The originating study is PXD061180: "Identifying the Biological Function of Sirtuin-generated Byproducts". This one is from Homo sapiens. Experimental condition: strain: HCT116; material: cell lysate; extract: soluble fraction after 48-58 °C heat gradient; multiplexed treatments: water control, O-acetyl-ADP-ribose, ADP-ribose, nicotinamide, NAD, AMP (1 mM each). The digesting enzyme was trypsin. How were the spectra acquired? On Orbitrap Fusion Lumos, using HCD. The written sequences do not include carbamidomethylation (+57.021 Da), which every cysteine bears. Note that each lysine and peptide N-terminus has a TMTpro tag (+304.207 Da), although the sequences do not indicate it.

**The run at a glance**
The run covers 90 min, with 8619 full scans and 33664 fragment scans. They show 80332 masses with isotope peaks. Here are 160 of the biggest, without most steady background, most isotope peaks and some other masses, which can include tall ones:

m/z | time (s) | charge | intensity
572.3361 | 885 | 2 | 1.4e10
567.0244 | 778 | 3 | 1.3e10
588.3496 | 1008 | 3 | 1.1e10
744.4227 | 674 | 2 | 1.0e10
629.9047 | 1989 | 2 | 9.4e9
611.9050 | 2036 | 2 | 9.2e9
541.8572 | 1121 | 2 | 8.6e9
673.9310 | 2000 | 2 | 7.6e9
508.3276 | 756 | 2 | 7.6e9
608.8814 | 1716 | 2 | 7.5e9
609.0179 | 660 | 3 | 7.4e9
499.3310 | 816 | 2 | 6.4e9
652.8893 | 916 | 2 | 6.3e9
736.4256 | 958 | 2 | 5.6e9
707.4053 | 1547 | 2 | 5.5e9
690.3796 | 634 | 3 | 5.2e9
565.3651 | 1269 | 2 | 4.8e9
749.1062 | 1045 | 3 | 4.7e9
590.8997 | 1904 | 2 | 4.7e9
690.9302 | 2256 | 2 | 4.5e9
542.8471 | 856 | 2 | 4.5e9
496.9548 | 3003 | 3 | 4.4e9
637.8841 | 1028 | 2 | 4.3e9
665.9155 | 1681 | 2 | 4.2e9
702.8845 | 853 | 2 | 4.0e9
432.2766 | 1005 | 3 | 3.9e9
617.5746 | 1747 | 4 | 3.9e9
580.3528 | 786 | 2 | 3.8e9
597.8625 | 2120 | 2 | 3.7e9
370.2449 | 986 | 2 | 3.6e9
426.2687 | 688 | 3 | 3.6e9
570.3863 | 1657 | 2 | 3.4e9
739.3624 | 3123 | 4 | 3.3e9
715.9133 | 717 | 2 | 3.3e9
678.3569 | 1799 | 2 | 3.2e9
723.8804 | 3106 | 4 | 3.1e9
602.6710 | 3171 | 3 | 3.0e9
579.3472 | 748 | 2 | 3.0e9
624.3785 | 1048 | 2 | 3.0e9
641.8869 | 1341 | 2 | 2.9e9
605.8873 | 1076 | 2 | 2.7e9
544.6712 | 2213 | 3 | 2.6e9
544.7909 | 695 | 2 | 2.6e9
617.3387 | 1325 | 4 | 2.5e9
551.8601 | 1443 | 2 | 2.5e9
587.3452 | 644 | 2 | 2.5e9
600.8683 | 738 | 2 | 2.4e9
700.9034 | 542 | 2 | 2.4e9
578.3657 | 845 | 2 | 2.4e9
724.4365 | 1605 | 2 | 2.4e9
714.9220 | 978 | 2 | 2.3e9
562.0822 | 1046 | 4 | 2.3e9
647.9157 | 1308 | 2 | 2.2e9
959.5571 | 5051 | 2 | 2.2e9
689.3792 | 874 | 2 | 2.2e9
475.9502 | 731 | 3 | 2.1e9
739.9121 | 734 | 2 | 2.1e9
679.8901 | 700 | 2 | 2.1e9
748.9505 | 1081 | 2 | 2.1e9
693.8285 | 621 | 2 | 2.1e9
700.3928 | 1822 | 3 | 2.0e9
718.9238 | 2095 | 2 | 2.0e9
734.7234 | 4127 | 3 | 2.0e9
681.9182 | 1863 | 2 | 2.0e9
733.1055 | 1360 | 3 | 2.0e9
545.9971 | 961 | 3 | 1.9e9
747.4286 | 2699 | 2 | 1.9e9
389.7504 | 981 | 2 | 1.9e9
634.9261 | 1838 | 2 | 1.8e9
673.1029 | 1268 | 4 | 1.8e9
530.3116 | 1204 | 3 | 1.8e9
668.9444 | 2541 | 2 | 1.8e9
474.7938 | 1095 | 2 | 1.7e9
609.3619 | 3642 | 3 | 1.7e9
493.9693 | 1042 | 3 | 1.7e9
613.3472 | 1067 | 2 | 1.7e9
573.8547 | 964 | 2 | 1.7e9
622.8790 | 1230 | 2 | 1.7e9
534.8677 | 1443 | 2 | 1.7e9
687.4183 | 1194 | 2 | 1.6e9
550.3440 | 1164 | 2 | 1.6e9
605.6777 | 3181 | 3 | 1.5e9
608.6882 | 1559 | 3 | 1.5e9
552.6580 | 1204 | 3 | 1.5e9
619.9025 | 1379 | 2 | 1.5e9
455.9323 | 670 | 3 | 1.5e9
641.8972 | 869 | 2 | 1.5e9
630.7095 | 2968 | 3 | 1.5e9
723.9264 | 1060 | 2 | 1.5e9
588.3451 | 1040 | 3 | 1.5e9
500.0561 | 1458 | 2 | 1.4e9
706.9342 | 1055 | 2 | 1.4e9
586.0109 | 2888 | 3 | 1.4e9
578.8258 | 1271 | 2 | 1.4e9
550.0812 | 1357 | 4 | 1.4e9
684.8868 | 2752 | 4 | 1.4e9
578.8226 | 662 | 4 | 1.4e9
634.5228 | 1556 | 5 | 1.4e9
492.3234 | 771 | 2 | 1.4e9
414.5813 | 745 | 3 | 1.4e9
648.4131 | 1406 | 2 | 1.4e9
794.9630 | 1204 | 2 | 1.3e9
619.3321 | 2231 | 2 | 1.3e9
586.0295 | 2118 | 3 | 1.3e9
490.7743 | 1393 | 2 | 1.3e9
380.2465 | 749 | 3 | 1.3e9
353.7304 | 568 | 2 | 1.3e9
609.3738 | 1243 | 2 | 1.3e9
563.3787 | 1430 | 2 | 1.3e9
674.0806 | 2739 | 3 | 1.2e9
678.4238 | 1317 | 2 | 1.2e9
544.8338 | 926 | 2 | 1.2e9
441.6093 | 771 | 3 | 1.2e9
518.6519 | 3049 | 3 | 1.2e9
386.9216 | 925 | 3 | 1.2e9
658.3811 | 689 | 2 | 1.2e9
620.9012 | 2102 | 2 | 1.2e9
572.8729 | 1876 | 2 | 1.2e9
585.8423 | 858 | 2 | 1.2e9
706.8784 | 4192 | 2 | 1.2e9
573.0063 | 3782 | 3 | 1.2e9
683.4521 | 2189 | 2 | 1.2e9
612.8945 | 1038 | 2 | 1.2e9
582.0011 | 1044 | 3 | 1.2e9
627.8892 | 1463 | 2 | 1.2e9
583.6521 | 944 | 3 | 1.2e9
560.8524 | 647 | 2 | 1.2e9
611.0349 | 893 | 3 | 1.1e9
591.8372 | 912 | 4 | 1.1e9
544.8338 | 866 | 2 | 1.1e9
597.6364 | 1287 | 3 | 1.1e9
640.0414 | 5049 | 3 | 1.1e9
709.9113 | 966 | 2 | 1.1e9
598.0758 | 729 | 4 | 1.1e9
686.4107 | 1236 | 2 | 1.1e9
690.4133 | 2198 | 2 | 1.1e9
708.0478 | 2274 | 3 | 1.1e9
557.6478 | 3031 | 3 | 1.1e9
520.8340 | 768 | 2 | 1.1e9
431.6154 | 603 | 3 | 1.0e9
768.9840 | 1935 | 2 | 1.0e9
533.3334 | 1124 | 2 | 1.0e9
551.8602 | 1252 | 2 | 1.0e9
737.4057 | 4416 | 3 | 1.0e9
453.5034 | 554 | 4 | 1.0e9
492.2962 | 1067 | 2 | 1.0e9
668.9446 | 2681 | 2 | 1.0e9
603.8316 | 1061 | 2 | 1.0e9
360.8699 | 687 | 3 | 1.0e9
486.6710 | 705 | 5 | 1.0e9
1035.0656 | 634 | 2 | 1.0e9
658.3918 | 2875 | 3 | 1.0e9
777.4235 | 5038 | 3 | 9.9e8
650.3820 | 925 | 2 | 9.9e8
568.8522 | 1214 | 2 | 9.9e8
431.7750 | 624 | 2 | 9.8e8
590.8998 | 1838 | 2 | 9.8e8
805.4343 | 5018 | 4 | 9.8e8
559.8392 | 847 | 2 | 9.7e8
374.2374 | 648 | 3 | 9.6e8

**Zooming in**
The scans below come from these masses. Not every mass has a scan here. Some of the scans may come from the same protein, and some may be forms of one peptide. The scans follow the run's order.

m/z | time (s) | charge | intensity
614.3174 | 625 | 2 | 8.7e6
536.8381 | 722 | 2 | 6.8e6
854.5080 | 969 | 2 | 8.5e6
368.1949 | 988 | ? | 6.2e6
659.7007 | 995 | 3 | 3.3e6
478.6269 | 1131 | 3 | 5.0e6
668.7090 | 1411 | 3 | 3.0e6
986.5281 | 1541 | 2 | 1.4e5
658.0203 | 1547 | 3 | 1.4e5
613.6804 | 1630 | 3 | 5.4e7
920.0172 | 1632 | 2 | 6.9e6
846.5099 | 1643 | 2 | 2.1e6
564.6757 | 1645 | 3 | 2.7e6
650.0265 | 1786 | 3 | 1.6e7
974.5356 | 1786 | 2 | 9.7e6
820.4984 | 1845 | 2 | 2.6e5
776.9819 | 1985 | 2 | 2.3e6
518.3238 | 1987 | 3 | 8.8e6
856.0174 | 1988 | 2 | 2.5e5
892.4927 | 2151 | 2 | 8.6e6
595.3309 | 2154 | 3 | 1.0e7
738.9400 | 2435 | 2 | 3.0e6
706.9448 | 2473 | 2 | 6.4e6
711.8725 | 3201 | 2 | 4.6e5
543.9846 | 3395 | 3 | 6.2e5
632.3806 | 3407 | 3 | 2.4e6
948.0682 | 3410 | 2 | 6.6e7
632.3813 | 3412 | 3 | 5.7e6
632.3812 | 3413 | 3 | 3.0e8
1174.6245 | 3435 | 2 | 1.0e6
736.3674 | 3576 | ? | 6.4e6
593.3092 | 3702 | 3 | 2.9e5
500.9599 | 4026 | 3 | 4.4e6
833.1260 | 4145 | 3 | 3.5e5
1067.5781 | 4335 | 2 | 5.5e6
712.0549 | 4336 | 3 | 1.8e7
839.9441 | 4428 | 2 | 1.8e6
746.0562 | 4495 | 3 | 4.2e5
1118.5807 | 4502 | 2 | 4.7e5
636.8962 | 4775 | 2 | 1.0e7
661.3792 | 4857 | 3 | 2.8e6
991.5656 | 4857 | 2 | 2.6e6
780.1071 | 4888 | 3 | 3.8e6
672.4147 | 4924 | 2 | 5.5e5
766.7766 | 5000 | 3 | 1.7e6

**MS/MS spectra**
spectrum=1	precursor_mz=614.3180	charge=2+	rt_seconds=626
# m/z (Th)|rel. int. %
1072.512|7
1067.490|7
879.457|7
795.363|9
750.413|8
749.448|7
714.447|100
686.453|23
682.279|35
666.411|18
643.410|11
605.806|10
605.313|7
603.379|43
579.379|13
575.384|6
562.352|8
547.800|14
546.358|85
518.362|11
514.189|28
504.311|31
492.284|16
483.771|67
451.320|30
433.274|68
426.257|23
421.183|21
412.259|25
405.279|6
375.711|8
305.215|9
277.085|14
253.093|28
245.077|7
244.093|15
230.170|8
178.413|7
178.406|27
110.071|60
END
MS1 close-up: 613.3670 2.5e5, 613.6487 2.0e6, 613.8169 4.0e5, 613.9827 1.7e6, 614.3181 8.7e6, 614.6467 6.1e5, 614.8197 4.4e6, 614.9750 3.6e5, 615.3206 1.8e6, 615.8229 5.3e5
Identified fragments: y4 514.189, y6 682.279, y7 795.363, b1 433.274, b2 546.358, b3 643.410, b4 714.447, b5^2 426.257, b6^2 483.771, b7^2 547.800, y2-H2O 244.093, y2-NH3 245.077, a1 405.279, a2 518.362, a4 686.453, precursor-H2O^2 605.313, precursor-NH3^2 605.806, HD internal 253.093, PAHD internal 421.183, immonium H 110.071, intact tag 305.215
Possible sequences:
1) QLPAHDQD: 99%

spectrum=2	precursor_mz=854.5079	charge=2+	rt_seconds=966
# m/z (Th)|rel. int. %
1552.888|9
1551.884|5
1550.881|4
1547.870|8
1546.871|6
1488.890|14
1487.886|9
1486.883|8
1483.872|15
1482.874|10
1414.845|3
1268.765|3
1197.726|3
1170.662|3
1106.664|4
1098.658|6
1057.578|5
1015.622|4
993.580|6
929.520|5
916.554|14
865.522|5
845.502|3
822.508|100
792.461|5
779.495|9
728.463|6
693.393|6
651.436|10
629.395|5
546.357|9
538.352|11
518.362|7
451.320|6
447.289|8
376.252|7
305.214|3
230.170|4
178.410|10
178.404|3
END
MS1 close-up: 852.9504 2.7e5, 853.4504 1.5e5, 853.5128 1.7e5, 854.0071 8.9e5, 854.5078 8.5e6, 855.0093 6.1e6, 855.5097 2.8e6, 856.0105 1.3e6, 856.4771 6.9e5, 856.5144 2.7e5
Identified fragments: y1 451.320, y2 538.352, y3 651.436, y4 779.495, y5 916.554, y6 1015.622, b1 376.252, b2 447.289, b3 546.357, b4 693.393, b5 792.461, b6 929.520, b7 1057.578, b8 1170.662, y7-CH4SO 1098.658, y8-CH4SO 1197.726, y9-CH4SO 1268.765, b4-CH4SO 629.395, b5-CH4SO 728.463, b6-CH4SO 865.522, b7-CH4SO 993.580, b8-CH4SO 1106.664, a3 518.362, precursor-CH4SO^2 822.508, precursor-H2O^2 845.502, intact tag 305.214
Possible sequences:
1) AAVM(+15.99)VHQLSK: 99%

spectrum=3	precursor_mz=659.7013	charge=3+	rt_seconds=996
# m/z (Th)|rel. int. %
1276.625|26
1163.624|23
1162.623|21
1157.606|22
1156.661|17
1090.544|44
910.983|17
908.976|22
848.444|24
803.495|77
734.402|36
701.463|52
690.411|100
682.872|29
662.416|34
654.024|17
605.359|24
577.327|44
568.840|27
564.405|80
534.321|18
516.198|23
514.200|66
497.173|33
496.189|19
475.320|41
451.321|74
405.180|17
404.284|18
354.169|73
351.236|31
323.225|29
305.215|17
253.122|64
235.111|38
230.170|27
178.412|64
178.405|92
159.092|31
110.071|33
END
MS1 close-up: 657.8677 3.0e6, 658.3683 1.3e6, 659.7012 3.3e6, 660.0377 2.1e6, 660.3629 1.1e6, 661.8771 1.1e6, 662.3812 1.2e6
Identified fragments: y1 451.321, y2 564.405, y3 701.463, y3^2 351.236, b2 534.321, b3 605.359, b4 734.402, b5 848.444, b7 1090.544, b8 1276.625, precursor-NH3^3 654.024, immonium H 110.071, immonium W 159.092, intact tag 305.215
Possible sequences:
1) TQAENQNWHLK: 99%

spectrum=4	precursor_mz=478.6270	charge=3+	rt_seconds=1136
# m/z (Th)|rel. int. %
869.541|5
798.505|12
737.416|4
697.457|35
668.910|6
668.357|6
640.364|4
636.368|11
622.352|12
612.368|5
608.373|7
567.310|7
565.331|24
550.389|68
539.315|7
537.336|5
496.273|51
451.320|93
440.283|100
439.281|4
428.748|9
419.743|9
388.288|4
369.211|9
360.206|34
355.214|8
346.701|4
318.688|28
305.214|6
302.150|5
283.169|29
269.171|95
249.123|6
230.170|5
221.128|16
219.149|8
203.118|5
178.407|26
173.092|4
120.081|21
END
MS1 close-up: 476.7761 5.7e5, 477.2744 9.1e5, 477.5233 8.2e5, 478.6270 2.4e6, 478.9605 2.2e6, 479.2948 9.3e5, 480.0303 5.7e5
Identified fragments: y1 451.320, y2 550.389, y3 697.457, y4 798.505, y5 869.541, b2 565.331, b3 636.368, b4 737.416, a2 537.336, a3 608.373, immonium F 120.081, intact tag 305.214
Possible sequences:
1) PYATFVK: 99%

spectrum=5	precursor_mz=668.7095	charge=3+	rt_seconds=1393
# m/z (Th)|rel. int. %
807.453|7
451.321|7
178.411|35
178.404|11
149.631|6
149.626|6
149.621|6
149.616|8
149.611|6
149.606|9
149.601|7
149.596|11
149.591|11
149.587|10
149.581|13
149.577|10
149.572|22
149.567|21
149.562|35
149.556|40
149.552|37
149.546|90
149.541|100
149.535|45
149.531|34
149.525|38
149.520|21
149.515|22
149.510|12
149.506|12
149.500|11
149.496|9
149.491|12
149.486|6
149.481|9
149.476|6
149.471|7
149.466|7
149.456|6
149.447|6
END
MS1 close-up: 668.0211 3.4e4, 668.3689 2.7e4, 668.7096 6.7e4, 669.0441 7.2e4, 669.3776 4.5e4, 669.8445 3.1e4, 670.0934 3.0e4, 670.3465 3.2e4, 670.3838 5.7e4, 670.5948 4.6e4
Identified fragments: y1 451.321, b5 807.453
Possible sequences:
1) NSSLTLTGETSSAK: 60%
2) something unlisted: 40%

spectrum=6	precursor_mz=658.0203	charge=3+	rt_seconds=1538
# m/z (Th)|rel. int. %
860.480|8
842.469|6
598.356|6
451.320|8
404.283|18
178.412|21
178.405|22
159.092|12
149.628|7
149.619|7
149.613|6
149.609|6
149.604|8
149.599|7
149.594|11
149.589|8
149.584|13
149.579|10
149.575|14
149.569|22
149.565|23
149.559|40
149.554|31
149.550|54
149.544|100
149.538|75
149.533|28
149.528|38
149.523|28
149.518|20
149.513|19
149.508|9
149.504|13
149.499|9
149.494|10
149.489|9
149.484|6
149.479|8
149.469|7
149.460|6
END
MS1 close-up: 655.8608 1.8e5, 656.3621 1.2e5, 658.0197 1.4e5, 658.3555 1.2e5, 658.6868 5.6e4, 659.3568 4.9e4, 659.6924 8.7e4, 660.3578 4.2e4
Identified fragments: y1 451.320, y2 598.356, b1 404.283, b6 860.480, b6-H2O 842.469, immonium W 159.092
Possible sequences:
1) VPSNASWEQAM(+15.99)K: 90%

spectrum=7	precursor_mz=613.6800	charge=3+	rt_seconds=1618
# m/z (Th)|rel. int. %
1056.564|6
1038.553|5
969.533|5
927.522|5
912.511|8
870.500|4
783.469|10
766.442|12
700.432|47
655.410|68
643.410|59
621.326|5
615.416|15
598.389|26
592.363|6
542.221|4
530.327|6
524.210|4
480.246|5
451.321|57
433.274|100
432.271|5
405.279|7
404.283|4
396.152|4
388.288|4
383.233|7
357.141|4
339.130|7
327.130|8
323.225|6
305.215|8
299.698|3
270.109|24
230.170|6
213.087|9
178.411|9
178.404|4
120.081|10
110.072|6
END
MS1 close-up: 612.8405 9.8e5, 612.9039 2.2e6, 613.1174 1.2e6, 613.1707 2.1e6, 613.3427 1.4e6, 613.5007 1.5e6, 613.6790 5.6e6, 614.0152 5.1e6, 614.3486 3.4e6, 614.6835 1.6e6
Identified fragments: y1 451.321, y2 598.389, y2^2 299.698, y3 655.410, y4 783.469, y5 870.500, y6 927.522, b1 433.274, b2 530.327, b3 643.410, b4 700.432, b6 912.511, b7 969.533, b8 1056.564, y4-NH3 766.442, b8-H2O 1038.553, a1 405.279, a3 615.416, PD internal 213.087, GPD internal 270.109, GPDG internal 327.130, PDGS internal 357.141, PLGPD internal 480.246, PDGSQG internal 542.221, immonium F 120.081, intact tag 305.215
Possible sequences:
1) QPLGPDGSQGFK: 99%

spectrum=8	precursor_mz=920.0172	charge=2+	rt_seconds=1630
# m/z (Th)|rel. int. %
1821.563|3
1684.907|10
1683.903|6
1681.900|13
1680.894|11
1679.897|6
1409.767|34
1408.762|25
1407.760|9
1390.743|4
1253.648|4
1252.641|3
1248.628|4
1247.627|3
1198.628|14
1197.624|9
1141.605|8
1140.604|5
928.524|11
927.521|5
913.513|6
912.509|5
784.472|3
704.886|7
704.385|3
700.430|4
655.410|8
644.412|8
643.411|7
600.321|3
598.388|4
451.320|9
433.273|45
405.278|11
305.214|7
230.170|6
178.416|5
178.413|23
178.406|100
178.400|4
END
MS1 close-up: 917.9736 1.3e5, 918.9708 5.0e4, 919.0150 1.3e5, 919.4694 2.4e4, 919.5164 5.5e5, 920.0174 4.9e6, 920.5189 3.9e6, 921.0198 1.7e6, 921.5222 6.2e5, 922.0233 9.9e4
The same neutral mass as scan 7, in a different charge state and at about the same time. The peaks in common include that scan's b1, b3, b4, b6, y1, y2, y3 and y6.
Identified fragments: y1 451.320, y2 598.388, y3 655.410, y6 927.521, b1 433.273, b3 643.411, b4 700.430, b6 912.509, a1 405.278, intact tag 305.214
Possible sequences:
1) QPLGPDGSQGFK: 99%

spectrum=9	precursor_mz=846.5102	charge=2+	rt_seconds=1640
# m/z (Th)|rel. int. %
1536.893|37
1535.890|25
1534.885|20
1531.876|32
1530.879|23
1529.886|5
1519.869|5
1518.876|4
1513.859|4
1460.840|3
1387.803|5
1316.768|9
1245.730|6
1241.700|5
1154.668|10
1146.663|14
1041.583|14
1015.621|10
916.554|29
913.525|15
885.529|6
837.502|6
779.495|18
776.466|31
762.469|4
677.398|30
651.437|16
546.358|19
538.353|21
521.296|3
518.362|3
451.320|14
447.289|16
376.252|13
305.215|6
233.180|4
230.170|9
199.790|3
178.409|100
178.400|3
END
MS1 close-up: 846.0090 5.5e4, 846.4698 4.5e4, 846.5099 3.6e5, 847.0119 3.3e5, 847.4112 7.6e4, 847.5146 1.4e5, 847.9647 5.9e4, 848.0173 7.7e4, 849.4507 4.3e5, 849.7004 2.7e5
Against scan 2, this peptide measures about 16.00 Da lighter. Recurring here: that scan's b2, b3, y1, y2, y3, y4, y5 and y6. Shifted by that mass: that scan's b4 to 677.398, b5 to 776.466, b6 to 913.525, b7 to 1041.583, b8 to 1154.668.
Identified fragments: y1 451.320, y2 538.353, y3 651.437, y4 779.495, y5 916.554, y6 1015.621, y7 1146.663, y8 1245.730, y9 1316.768, b1 376.252, b2 447.289, b3 546.358, b4 677.398, b5 776.466, b6 913.525, b7 1041.583, b7^2 521.296, b8 1154.668, b9 1241.700, y4-NH3 762.469, a3 518.362, a6 885.529, precursor-H2O^2 837.502, intact tag 305.215
Possible sequences:
1) AAVMVHQLSK: 99%

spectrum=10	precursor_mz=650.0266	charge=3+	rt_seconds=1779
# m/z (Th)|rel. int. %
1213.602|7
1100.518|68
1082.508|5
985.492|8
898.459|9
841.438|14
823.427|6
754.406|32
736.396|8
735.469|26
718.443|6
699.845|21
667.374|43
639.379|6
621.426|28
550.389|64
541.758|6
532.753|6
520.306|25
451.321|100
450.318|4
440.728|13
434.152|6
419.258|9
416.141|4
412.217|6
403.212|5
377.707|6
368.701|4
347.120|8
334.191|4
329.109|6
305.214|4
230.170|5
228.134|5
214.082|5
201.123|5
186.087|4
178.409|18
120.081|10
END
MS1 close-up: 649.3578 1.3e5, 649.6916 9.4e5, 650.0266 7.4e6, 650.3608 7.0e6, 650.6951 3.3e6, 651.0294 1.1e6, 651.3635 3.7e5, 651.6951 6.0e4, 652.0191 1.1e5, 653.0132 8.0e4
Identified fragments: y1 451.321, y2 550.389, y3 621.426, y4 735.469, b1 419.258, b2 520.306, b3 667.374, b4 754.406, b5 841.438, b6 898.459, b7 985.492, b8 1100.518, b9 1213.602, y4-NH3 718.443, b4-H2O 736.396, b5-H2O 823.427, b8-H2O 1082.508, a3 639.379, NA internal 186.087, LN internal 228.134, SGSD internal 347.120, immonium F 120.081, intact tag 305.214
Possible sequences:
1) NTFSSGSDLNAVK: 99%

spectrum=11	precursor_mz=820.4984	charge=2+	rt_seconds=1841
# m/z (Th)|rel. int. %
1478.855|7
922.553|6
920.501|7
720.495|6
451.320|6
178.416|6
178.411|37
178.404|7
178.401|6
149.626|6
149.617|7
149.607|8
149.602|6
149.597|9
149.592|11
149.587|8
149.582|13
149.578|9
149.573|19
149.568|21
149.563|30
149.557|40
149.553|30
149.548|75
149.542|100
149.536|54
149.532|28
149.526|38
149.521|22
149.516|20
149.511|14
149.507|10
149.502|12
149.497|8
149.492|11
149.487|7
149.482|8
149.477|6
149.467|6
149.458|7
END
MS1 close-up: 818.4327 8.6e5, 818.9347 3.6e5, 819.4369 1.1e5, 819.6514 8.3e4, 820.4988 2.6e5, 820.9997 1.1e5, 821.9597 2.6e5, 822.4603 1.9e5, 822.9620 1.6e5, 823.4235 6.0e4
Identified fragments: y1 451.320, y4 720.495, y6 922.553, b7 920.501
Possible sequences:
1) SGVAVSDGVIK: 45%
2) something unlisted: 55%

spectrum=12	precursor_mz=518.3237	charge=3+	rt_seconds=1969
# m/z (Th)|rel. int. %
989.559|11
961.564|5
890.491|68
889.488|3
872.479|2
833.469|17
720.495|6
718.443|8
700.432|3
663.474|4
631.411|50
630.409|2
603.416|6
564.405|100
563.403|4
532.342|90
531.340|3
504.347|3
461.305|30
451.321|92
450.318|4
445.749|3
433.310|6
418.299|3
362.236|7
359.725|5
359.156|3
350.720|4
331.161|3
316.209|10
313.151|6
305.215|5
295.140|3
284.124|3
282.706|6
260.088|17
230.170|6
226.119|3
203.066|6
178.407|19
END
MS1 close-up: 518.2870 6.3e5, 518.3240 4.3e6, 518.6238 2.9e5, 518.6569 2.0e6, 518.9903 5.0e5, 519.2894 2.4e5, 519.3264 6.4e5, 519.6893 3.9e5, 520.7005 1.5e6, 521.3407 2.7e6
Identified fragments: y1 451.321, y2 564.405, y2^2 282.706, y3 663.474, y4 720.495, b1 362.236, b2 461.305, b3 532.342, b4 631.411, b5 718.443, b6 833.469, b7 890.491, b8 989.559, b5-H2O 700.432, b7-H2O 872.479, a2 433.310, a3 504.347, a4 603.416, a8 961.564, SD internal 203.066, SDG internal 260.088, VSDG internal 359.156, intact tag 305.215
Possible sequences:
1) GVAVSDGVIK: 99%

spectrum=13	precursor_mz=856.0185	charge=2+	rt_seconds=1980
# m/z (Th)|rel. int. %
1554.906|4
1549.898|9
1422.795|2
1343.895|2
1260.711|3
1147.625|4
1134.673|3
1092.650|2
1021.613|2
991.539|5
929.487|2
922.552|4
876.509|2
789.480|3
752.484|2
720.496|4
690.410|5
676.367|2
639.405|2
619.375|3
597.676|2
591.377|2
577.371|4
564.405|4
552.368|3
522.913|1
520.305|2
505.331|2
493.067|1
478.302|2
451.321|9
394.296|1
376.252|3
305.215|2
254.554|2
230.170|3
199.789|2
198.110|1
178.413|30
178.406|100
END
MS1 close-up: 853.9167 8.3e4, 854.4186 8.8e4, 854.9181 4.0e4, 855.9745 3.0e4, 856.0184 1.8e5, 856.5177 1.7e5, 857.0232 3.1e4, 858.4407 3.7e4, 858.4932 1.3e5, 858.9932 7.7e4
Compared with scan 12, this peptide measures about 158.07 Da heavier. The two peak together, so the shorter may have broken off the longer in the ion source. Recurring here: that scan's y1, y2 and y4. Moved by the same mass: that scan's b1 to 520.305 (b3 here), b2 to 619.375 (b4 here), b3 to 690.410 (b5 here), b4 to 789.480 (b6 here), b5 to 876.509 (b7 here).
Identified fragments: y1 451.321, y2 564.405, y4 720.496, y6 922.552, y7 1021.613, y8 1092.650, b1 376.252, b3 520.305, b4 619.375, b5 690.410, b6 789.480, b7 876.509, b8 991.539, b10 1147.625, b11 1260.711, a4 591.377, intact tag 305.215
Possible sequences:
1) ASGVAVSDGVIK: 99%

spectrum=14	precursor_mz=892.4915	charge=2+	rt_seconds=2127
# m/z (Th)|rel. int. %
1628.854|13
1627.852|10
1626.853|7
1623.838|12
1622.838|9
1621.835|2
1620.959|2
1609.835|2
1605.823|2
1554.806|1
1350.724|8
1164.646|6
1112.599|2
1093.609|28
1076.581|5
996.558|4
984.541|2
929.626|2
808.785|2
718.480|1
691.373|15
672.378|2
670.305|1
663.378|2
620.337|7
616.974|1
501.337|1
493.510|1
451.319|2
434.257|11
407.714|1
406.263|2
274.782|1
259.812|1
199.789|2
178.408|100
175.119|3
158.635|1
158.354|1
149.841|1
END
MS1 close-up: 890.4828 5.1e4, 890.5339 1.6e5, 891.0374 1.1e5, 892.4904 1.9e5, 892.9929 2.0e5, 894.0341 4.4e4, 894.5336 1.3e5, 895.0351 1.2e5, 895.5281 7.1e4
Identified fragments: y1 175.119, y6 672.378, y9 996.558, y10 1093.609, y11 1164.646, y12 1350.724, b1 434.257, b2 620.337, b3 691.373, b6 984.541, b7 1112.599, y10-NH3 1076.581, a1 406.263, a3 663.378
Possible sequences:
1) EWAPPVQNQALAR: 99%

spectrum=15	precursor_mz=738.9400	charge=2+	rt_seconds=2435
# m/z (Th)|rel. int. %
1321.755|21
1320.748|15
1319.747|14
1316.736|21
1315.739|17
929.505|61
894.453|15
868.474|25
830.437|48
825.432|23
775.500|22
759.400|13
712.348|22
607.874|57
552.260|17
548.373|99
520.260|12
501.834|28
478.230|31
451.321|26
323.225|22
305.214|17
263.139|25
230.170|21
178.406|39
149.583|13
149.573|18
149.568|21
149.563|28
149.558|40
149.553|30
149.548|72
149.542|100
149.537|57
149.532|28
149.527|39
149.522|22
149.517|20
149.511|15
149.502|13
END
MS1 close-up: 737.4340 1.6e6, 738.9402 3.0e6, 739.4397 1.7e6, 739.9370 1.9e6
Identified fragments: y1 451.321, y2 548.373, b4 759.400, b5 830.437, b6 929.505, intact tag 305.214
Possible sequences:
1) GYFSAVPK: 99%

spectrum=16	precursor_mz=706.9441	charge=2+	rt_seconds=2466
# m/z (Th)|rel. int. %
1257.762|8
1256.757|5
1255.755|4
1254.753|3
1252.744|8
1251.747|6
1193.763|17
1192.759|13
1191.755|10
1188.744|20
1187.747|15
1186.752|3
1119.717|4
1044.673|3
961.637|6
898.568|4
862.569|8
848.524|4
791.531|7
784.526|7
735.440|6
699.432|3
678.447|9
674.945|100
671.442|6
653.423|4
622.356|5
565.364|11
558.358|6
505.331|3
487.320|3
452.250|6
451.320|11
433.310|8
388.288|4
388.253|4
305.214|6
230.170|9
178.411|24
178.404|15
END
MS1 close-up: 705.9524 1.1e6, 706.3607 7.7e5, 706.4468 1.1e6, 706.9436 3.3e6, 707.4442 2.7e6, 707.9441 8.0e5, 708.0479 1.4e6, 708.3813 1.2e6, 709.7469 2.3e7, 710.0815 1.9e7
Identified fragments: y1 451.320, y2 565.364, y3 678.447, y4 791.531, y5 862.569, y6 961.637, b1 452.250, b3 622.356, b4 735.440, b5 848.524, y1-H2O 433.310, b2-CH4SO 487.320, b3-CH4SO 558.358, b4-CH4SO 671.442, b5-CH4SO 784.526, b6-CH4SO 898.568, precursor-CH4SO^2 674.945, intact tag 305.214
Possible sequences:
1) M(+15.99)VALLNK: 99%

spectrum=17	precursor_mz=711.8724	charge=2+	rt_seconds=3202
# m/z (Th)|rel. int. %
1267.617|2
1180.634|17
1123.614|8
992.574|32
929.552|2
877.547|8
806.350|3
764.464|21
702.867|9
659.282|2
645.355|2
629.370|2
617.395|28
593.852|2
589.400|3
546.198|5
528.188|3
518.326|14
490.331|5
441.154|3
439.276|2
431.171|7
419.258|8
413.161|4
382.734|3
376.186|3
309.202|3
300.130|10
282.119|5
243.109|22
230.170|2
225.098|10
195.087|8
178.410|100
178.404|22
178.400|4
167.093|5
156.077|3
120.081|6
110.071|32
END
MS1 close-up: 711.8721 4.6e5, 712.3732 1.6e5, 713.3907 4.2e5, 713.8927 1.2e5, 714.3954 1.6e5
Identified fragments: y2 243.109, y3 300.130, y4 431.171, y5 546.198, y6 659.282, y7 806.350, b1 419.258, b2 518.326, b3 617.395, b4 764.464, b5 877.547, b6 992.574, b7 1123.614, b8 1180.634, y2-H2O 225.098, y3-H2O 282.119, y4-H2O 413.161, y5-H2O 528.188, a2 490.331, a3 589.400, precursor-H2O^2 702.867, GH-CO internal 167.093, GH internal 195.087, FID internal 376.186, DMGH internal 441.154, immonium H 110.071, immonium F 120.081
Possible sequences:
1) NVVFIDMGHS: 99%

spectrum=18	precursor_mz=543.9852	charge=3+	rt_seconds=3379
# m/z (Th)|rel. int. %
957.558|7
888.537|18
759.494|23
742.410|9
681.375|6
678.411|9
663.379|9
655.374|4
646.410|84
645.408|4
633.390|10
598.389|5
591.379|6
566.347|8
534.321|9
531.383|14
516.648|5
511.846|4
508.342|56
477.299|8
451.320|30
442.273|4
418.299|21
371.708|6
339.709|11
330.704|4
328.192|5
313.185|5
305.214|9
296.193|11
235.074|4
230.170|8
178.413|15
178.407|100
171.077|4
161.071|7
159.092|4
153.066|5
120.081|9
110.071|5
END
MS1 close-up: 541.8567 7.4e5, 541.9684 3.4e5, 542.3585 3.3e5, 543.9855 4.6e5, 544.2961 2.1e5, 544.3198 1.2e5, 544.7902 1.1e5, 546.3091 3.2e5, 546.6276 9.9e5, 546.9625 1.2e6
Identified fragments: y1 451.320, y2 508.342, y3 655.374, y3^2 328.192, y4 742.410, y4^2 371.708, b1 418.299, b2 531.383, b3 646.410, b4 759.494, b5 888.537, y3-CH4SO 591.379, y3-CH4SO^2 296.193, y4-CH4SO 678.411, y4-CH4SO^2 339.709, b6-H2O 957.558, SM(+15.99) internal 235.074, intact tag 305.214
Possible sequences:
1) LLDLESM(+15.99)GK: 99%

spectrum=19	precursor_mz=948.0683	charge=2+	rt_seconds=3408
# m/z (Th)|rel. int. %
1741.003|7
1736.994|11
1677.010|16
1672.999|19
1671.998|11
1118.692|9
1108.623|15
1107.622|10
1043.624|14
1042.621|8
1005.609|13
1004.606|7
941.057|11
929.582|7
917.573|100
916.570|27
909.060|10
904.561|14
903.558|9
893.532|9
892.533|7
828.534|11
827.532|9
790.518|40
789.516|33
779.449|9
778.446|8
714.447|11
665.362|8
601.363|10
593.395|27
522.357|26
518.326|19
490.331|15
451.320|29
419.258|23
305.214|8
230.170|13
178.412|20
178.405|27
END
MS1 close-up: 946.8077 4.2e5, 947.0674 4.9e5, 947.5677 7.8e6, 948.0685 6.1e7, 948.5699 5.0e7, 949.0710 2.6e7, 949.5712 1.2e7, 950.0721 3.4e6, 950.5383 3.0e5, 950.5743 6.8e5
Identified fragments: y1 451.320, y2 522.357, y3 593.395, y5 789.516, y6 903.558, y7 1004.606, b1 419.258, b2 518.326, b3 665.362, b4 778.446, b3-CH4SO 601.363, b4-CH4SO 714.447, b5-CH4SO 827.532, b7-CH4SO 1042.621, a2 490.331, intact tag 305.214
Possible sequences:
1) NVM(+15.99)ILTNPVAAK: 99%

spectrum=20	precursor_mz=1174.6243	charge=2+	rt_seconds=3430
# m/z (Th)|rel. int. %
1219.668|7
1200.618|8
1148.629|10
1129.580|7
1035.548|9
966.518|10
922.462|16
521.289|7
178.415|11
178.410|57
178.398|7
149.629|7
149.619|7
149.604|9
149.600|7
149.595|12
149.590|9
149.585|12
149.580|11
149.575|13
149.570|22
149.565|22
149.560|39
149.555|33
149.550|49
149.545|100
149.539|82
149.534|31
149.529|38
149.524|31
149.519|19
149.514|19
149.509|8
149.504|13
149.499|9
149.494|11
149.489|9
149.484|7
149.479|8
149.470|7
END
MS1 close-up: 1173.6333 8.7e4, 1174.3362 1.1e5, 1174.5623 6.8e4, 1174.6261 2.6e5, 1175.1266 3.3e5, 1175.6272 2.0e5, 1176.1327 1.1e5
Identified fragments: y6 966.518, y7 1129.580, y8 1200.618, b2 521.289, b5 922.462, b6 1035.548, b7 1148.629, b8 1219.668
Possible sequences:
1) TDCLQILAYGNQESK: 60%
2) TDCLQLLAYGNQESK: 30%
Leucine and isoleucine cannot be told apart here.

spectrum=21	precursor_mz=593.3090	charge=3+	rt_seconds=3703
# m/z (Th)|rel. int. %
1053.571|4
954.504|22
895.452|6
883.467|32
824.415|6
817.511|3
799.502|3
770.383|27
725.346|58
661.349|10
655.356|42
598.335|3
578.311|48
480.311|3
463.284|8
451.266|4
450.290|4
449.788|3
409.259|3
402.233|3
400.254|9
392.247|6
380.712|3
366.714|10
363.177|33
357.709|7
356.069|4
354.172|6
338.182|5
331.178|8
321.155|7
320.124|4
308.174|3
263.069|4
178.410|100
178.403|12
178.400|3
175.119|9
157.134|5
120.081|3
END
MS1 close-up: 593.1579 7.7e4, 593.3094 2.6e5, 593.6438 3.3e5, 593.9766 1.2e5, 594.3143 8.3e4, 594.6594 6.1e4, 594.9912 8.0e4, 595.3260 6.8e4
Identified fragments: y1 175.119, y2 338.182, y3 451.266, y4 598.335, y5 655.356, y6 770.383, y7 883.467, y8 954.504, y9 1053.571, b1 392.247, b2 463.284, b3 578.311, b4 725.346, b5 824.415, b6 895.452, y2-NH3 321.155, b4-CH4SO 661.349, DM(+15.99) internal 263.069, DGF internal 320.124, immonium F 120.081
Possible sequences:
1) SADM(+15.99)VALDGFIYR: 99%

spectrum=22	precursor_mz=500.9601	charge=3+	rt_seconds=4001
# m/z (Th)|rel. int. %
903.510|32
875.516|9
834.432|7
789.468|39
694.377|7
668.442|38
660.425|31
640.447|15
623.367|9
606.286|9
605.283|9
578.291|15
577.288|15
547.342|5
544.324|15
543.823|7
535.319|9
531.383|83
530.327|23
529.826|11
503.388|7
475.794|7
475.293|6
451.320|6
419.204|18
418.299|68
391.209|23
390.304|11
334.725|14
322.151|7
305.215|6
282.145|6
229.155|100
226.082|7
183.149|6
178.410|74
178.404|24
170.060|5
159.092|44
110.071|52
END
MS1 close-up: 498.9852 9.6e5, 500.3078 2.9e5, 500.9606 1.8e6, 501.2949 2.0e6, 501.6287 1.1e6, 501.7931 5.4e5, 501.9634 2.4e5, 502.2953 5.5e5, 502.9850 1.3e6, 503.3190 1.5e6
Identified fragments: y2 229.155, b1 418.299, b2 531.383, b3 668.442, b3^2 334.725, b6^2 475.293, b7^2 543.823, a1 390.304, a2 503.388, a3 640.447, PPS internal 282.145, PSH internal 322.151, HPPS internal 419.204, PPSHW internal 605.283, immonium H 110.071, immonium W 159.092, intact tag 305.215
Possible sequences:
1) LLHPPSHWPL: 99%

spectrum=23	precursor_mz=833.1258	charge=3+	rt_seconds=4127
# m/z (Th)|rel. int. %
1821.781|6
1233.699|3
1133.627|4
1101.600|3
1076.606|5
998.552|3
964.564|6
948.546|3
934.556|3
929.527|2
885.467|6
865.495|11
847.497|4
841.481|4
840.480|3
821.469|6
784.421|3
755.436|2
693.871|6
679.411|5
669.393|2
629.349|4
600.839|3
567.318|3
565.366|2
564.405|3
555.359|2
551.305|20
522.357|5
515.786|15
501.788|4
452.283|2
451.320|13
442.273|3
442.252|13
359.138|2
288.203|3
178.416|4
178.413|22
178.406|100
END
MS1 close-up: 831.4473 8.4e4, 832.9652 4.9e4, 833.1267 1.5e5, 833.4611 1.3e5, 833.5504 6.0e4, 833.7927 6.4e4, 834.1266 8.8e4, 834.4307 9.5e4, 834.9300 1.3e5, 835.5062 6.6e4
Identified fragments: y1 451.320, y2 522.357, y3 669.393, y4 784.421, y5 885.467, y6 998.552, b1 442.273, b2 555.359, b4 755.436, b5^2 442.252, b6^2 515.786, b7 1101.600, b7^2 551.305, b8^2 600.839, b9^2 629.349, b10^2 693.871, y5-CH4SO 821.469, y6-CH4SO 934.556, y9-CH4SO 1233.699
Possible sequences:
1) HLAEQFAVGEIITDM(+15.99)AK: 99%

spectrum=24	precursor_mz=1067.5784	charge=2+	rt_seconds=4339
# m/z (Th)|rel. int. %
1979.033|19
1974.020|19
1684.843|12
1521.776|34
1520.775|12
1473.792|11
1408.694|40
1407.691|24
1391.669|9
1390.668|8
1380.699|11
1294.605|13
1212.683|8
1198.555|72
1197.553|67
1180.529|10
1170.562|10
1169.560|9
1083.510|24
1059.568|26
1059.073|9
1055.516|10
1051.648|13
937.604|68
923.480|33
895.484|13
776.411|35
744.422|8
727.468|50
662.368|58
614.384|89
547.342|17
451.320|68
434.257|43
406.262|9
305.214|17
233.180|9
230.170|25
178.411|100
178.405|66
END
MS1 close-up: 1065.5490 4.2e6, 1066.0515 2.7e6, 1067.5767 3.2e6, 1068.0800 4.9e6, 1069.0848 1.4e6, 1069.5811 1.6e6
Identified fragments: y1 451.320, y2 614.384, y3 727.468, y5 937.604, y6 1051.648, b1 434.257, b2 547.342, b3 662.368, b4 776.411, b5 923.480, b6 1083.510, b7 1197.553, b8 1294.605, b9 1407.691, b10 1520.775, b7-NH3 1180.529, b9-NH3 1390.668, a1 406.262, a5 895.484, a6 1055.516, a7 1169.560, precursor-NH3^2 1059.073, intact tag 305.214, a7+i 1170.562, b7+i 1198.555, b9-NH3+i 1391.669, b9+i 1408.694
Possible sequences:
1) ELDNFCNPIIYK: 99%

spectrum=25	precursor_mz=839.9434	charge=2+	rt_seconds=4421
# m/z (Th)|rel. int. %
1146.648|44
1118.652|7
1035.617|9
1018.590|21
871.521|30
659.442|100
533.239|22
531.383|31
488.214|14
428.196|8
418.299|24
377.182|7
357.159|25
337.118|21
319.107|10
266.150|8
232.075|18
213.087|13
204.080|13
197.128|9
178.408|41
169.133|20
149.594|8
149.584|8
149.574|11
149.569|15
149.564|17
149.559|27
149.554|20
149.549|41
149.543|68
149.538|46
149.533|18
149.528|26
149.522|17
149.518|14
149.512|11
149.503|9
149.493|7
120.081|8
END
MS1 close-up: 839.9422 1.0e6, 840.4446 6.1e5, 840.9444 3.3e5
Identified fragments: y3 337.118, y5 533.239, b1 418.299, b2 531.383, b3 659.442, b5 871.521, b6 1018.590, b7 1146.648, y3-H2O 319.107, a7 1118.652, PVC internal 357.159, PVCA internal 428.196, QPDF internal 488.214, immonium F 120.081
Possible sequences:
1) LLQPDFQPVCAS: 99%

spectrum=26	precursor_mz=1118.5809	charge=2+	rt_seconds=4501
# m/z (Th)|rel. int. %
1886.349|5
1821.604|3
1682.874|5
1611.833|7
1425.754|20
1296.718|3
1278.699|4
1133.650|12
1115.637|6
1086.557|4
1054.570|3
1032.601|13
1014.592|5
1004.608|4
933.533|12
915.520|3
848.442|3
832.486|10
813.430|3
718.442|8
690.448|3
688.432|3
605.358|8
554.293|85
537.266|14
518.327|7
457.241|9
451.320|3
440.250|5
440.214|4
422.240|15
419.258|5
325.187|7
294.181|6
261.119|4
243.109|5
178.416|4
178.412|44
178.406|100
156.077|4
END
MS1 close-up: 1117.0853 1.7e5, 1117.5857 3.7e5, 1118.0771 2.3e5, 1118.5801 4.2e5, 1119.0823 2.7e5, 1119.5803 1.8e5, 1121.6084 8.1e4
Identified fragments: y2 261.119, y4 457.241, y5 554.293, b1 419.258, b2 518.327, b3 605.358, b4 718.442, b5 832.486, b6 933.533, b7 1032.601, b8 1133.650, b9 1296.718, b10 1425.754, b11 1611.833, b12 1682.874, y2-H2O 243.109, y4-NH3 440.214, y5-NH3 537.266, b6-H2O 915.520, b7-H2O 1014.592, b8-H2O 1115.637, b9-H2O 1278.699, a4 690.448, a7 1004.608, PPV internal 294.181, PVQ internal 325.187, PPVQ internal 422.240
Possible sequences:
1) NVSINTVTYEWAPPVQN: 99%

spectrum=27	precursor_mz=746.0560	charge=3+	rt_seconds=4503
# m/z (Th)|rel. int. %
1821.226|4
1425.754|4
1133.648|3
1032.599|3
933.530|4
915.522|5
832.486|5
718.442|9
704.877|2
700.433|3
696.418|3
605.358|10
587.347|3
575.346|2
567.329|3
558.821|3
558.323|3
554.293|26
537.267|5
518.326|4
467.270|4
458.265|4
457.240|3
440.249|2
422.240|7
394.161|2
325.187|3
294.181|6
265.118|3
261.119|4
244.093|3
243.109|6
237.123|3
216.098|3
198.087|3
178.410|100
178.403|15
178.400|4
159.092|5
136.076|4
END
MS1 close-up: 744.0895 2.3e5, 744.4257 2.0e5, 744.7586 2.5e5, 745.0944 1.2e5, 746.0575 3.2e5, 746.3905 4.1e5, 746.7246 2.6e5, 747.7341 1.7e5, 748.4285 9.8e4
Same neutral mass as scan 26, at another charge and at about the same time. The peaks in common include that scan's b5, b6, b7, b8, b10, y2, y4 and y5.
Identified fragments: y2 261.119, y4 457.240, y5 554.293, b2 518.326, b3 605.358, b4 718.442, b5 832.486, b6 933.530, b7 1032.599, b8 1133.648, b10 1425.754, y2-H2O 243.109, y2-NH3 244.093, y5-NH3 537.267, b3-H2O 587.347, b4-H2O 700.433, b6-H2O 915.522, PPV internal 294.181, PVQ internal 325.187, TYE internal 394.161, PPVQ internal 422.240, immonium Y 136.076, immonium W 159.092
Possible sequences:
1) NVSINTVTYEWAPPVQN: 99%

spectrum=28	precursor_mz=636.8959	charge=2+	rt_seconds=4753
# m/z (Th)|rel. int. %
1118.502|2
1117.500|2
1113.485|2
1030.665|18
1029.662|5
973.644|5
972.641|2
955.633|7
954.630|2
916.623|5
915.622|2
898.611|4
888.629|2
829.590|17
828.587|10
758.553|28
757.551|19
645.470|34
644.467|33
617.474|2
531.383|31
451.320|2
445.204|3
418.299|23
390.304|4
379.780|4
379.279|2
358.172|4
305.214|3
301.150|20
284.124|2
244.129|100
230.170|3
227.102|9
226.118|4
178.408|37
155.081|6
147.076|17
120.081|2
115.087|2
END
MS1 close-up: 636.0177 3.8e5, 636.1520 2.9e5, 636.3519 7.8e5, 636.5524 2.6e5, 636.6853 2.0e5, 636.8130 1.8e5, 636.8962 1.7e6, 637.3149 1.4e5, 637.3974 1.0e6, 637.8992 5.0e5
Identified fragments: y1 147.076, y2 244.129, y3 301.150, y4 358.172, y5 445.204, b1 418.299, b2 531.383, b3 644.467, b4 757.551, b5 828.587, b6 915.622, b7 972.641, b8 1029.662, y2-H2O 226.118, y2-NH3 227.102, y3-NH3 284.124, b7-H2O 954.630, a1 390.304, GP internal 155.081, intact tag 305.214
Possible sequences:
1) LIILASGGPQ: 99%

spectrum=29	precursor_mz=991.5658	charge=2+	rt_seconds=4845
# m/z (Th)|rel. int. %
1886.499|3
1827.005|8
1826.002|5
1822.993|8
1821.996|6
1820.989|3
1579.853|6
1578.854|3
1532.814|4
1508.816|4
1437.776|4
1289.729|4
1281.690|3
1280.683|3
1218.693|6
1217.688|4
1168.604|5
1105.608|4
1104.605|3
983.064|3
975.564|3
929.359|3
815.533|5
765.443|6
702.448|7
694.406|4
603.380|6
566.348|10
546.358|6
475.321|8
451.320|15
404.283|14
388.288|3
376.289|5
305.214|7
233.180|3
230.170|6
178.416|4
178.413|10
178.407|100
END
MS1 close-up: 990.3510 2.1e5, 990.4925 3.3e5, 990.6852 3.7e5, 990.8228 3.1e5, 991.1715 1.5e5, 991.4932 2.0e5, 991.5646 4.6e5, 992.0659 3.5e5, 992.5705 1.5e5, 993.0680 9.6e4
Identified fragments: y1 451.320, y2 566.348, y3 694.406, y4 765.443, y8 1280.683, y12 1578.854, b1 404.283, b2 475.321, b3 546.358, b4 603.380, b5 702.448, b6 815.533, b7 975.564, b8 1104.605, b9 1217.688, a1 376.289, intact tag 305.214, b8+i 1105.608, y8+i 1281.690
Possible sequences:
1) VAAGVLCELAQDK: 99%

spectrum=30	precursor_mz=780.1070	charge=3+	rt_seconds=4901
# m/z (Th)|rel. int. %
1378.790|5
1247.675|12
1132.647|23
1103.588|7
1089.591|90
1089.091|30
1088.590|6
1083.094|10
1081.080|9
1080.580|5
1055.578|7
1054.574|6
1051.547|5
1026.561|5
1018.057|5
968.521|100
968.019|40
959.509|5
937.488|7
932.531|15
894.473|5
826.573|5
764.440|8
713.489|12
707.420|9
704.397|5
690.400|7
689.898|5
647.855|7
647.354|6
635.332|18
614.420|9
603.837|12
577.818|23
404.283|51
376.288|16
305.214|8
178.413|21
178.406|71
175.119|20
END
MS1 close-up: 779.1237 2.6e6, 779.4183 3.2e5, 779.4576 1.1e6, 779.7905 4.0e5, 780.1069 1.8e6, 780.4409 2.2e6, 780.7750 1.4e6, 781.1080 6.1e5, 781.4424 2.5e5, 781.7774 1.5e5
Identified fragments: y1 175.119, y6 707.420, y7 764.440, y9 932.531, y11 1132.647, y12^2 635.332, y18^2 968.019, b1 404.283, b3 614.420, b4 713.489, b5 826.573, y6-NH3 690.400, y18-NH3^2 959.509, a1 376.288, intact tag 305.214
Possible sequences:
1) VPIVIQDDSLPAGPPPQIR plus a sodium ion in place of a proton (+21.982 Da), site not determined: 90%

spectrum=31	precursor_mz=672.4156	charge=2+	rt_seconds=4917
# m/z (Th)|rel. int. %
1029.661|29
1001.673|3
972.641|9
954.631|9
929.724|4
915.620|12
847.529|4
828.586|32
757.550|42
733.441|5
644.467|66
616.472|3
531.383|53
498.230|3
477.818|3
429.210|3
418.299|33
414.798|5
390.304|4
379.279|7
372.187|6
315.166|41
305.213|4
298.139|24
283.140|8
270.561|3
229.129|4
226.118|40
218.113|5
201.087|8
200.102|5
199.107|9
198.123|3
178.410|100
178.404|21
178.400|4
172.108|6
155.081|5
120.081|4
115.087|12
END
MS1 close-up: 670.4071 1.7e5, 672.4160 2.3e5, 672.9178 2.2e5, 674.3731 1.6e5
Relative to scan 28, the neutral mass is about 71.04 Da heavier. Recurring here: that scan's b1, b2, b3, b4, b5, b6, b7 and b8. Shifted by that mass: scan 28's y1 to 218.113 (y2 here), y2 to 315.166 (y3 here), y3 to 372.187 (y4 here), y4 to 429.210 (y5 here).
Identified fragments: y2 218.113, y3 315.166, y4 372.187, y5 429.210, b1 418.299, b2 531.383, b3 644.467, b4 757.550, b5 828.586, b6 915.620, b7 972.641, b8 1029.661, y2-H2O 200.102, y2-NH3 201.087, y3-NH3 298.139, y6-H2O 498.230, b7-H2O 954.631, a1 390.304, a3 616.472, a8 1001.673, GP internal 155.081, PQ-CO internal 198.123, PQ internal 226.118, GPQ internal 283.140, intact tag 305.213
Possible sequences:
1) LIILASGGPQA: 99%

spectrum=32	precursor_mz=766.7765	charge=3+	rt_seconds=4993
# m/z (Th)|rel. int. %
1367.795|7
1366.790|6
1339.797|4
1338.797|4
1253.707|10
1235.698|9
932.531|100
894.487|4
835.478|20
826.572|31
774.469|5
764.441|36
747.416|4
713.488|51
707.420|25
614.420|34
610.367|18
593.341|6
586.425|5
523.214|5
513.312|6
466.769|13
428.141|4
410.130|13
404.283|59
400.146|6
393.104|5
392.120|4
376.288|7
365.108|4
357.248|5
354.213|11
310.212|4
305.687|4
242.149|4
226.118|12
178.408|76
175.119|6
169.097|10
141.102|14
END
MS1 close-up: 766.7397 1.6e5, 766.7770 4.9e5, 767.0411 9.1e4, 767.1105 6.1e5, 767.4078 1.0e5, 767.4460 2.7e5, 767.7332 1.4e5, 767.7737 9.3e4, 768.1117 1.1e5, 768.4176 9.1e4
Identified fragments: y1 175.119, y4 513.312, y5 610.367, y5^2 305.687, y6 707.420, y6^2 354.213, y7 764.441, y8 835.478, y9 932.531, y9^2 466.769, b1 404.283, b3 614.420, b4 713.488, b5 826.572, b9 1253.707, b10 1366.790, y5-NH3 593.341, y7-NH3 747.416, b9-H2O 1235.698, a1 376.288, a3 586.425, a10 1338.797, PA-CO internal 141.102, PA internal 169.097, PQ internal 226.118, IQ internal 242.149, PIV internal 310.212, QD(-18.01)DS internal 428.141, a10+i 1339.797, b10+i 1367.795
Possible sequences:
1) VPIVIQD(-18.01)DSLPAGPPPQIR: 35%
2) VPIVIQDD(-18.01)SLPAGPPPQIR: 35%
3) VPIVIQDDS(-18.01)LPAGPPPQIR: 20%
Same sequence; the site is what is uncertain.

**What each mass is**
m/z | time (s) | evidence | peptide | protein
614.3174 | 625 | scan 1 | QLPAHDQD | TES
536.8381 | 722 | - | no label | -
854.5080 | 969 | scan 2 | AAVM(+15.99)VHQLSK | CTNNB1
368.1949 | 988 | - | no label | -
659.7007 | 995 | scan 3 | TQAENQNWHLK | TES
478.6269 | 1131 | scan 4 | PYATFVK | CFL1
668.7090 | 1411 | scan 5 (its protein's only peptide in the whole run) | NSSLTLTGETSSAK (uncertain) | IFT43, if the peptide is right (rests on one peptide)
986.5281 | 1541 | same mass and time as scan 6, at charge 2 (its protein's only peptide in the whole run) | VPSNASWEQAM(+15.99)K | PRPF40A (or a close relative) (rests on one peptide)
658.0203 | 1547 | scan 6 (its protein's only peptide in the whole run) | VPSNASWEQAM(+15.99)K | PRPF40A (or a close relative) (rests on one peptide)
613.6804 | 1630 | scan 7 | QPLGPDGSQGFK | SZRD1
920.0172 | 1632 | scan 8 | QPLGPDGSQGFK | SZRD1
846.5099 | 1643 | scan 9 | AAVMVHQLSK | CTNNB1
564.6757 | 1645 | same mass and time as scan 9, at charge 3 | AAVMVHQLSK | CTNNB1
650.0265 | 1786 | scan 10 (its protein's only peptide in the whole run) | NTFSSGSDLNAVK | ECHDC1 (rests on one peptide)
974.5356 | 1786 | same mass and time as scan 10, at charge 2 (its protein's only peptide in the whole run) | NTFSSGSDLNAVK | ECHDC1 (rests on one peptide)
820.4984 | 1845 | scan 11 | SGVAVSDGVIK (only a guess) | CFL1, if the peptide is right
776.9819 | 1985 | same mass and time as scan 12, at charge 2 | GVAVSDGVIK | CFL1
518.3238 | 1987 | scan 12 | GVAVSDGVIK | CFL1
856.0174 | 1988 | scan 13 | ASGVAVSDGVIK | CFL1
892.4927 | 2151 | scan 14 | EWAPPVQNQALAR | TES
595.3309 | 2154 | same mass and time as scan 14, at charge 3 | EWAPPVQNQALAR | TES
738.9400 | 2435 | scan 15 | GYFSAVPK | RABGAP1
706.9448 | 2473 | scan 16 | M(+15.99)VALLNK | CTNNB1
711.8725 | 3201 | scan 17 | NVVFIDMGHS | HSPA4L
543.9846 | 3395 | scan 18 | LLDLESM(+15.99)GK | RABGAP1
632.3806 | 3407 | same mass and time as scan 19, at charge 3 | NVM(+15.99)ILTNPVAAK | TES
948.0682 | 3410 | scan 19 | NVM(+15.99)ILTNPVAAK | TES
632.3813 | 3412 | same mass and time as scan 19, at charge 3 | NVM(+15.99)ILTNPVAAK | TES
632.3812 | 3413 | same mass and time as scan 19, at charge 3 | NVM(+15.99)ILTNPVAAK | TES
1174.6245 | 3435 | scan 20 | TDCLQILAYGNQESK (I or L uncertain) | CTNNB1 (or a close relative)
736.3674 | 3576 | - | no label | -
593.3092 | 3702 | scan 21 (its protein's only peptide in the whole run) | SADM(+15.99)VALDGFIYR | KBTBD11 (rests on one peptide)
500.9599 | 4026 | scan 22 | LLHPPSHWPL | CTNNB1
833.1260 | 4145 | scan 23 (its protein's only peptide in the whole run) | HLAEQFAVGEIITDM(+15.99)AK | VRK1 (rests on one peptide)
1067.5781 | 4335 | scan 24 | ELDNFCNPIIYK | HSPA4L
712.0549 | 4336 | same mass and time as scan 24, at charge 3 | ELDNFCNPIIYK | HSPA4L
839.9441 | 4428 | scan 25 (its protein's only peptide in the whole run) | LLQPDFQPVCAS | DCTN4 (rests on one peptide)
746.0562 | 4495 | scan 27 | NVSINTVTYEWAPPVQN | TES
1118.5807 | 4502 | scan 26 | NVSINTVTYEWAPPVQN | TES
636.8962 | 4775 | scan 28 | LIILASGGPQ | CTNNB1
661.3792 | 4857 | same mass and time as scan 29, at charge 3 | VAAGVLCELAQDK | CTNNB1 (or a close relative)
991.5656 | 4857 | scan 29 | VAAGVLCELAQDK | CTNNB1 (or a close relative)
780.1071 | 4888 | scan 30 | VPIVIQDDSLPAGPPPQIR plus a sodium ion in place of a proton (+21.982 Da), site not determined | SZRD1
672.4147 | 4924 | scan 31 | LIILASGGPQA | CTNNB1
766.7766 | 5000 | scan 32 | VPIVIQD(-18.01)DSLPAGPPPQIR (site uncertain) | SZRD1

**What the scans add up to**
- Scans 1, 3, 14, 19, 26 and 27: 5 peptides of Testin (TES, Q9UGI8). These scans cover residues 90-101, 103-124, 153-160 and 314-324 of its 421 residues.
- Scans 2, 9, 16, 20, 22, 28, 29 and 31: 7 peptides of Catenin beta-1 (CTNNB1, P35222). These scans cover residues 171-180, 282-288, 298-323, 497-506 and 613-625 of its 781 residues. 2 of the peptides could also come from a close relative.
- Scans 4, 12 and 13: 3 peptides of Cofilin-1 (CFL1, P23528). These scans cover residues 2-13 and 67-73 of its 166 residues. Scan 11 may belong here too.
- Scans 7, 8, 30 and 32: 2 peptides of SUZ RNA-binding domain-containing (SZRD1, Q7Z422). These scans cover residues 43-61 and 138-149 of its 152 residues.
- Scans 15 and 18: 2 peptides of Rab GTPase-activating protein 1 (RABGAP1, Q9Y3P9). These scans cover residues 305-312 and 364-372 of its 1069 residues.
- Scans 17 and 24: 2 peptides of Heat shock 70 kDa protein 4L (HSPA4L, O95757). These scans cover residues 197-206 and 777-788 of its 839 residues.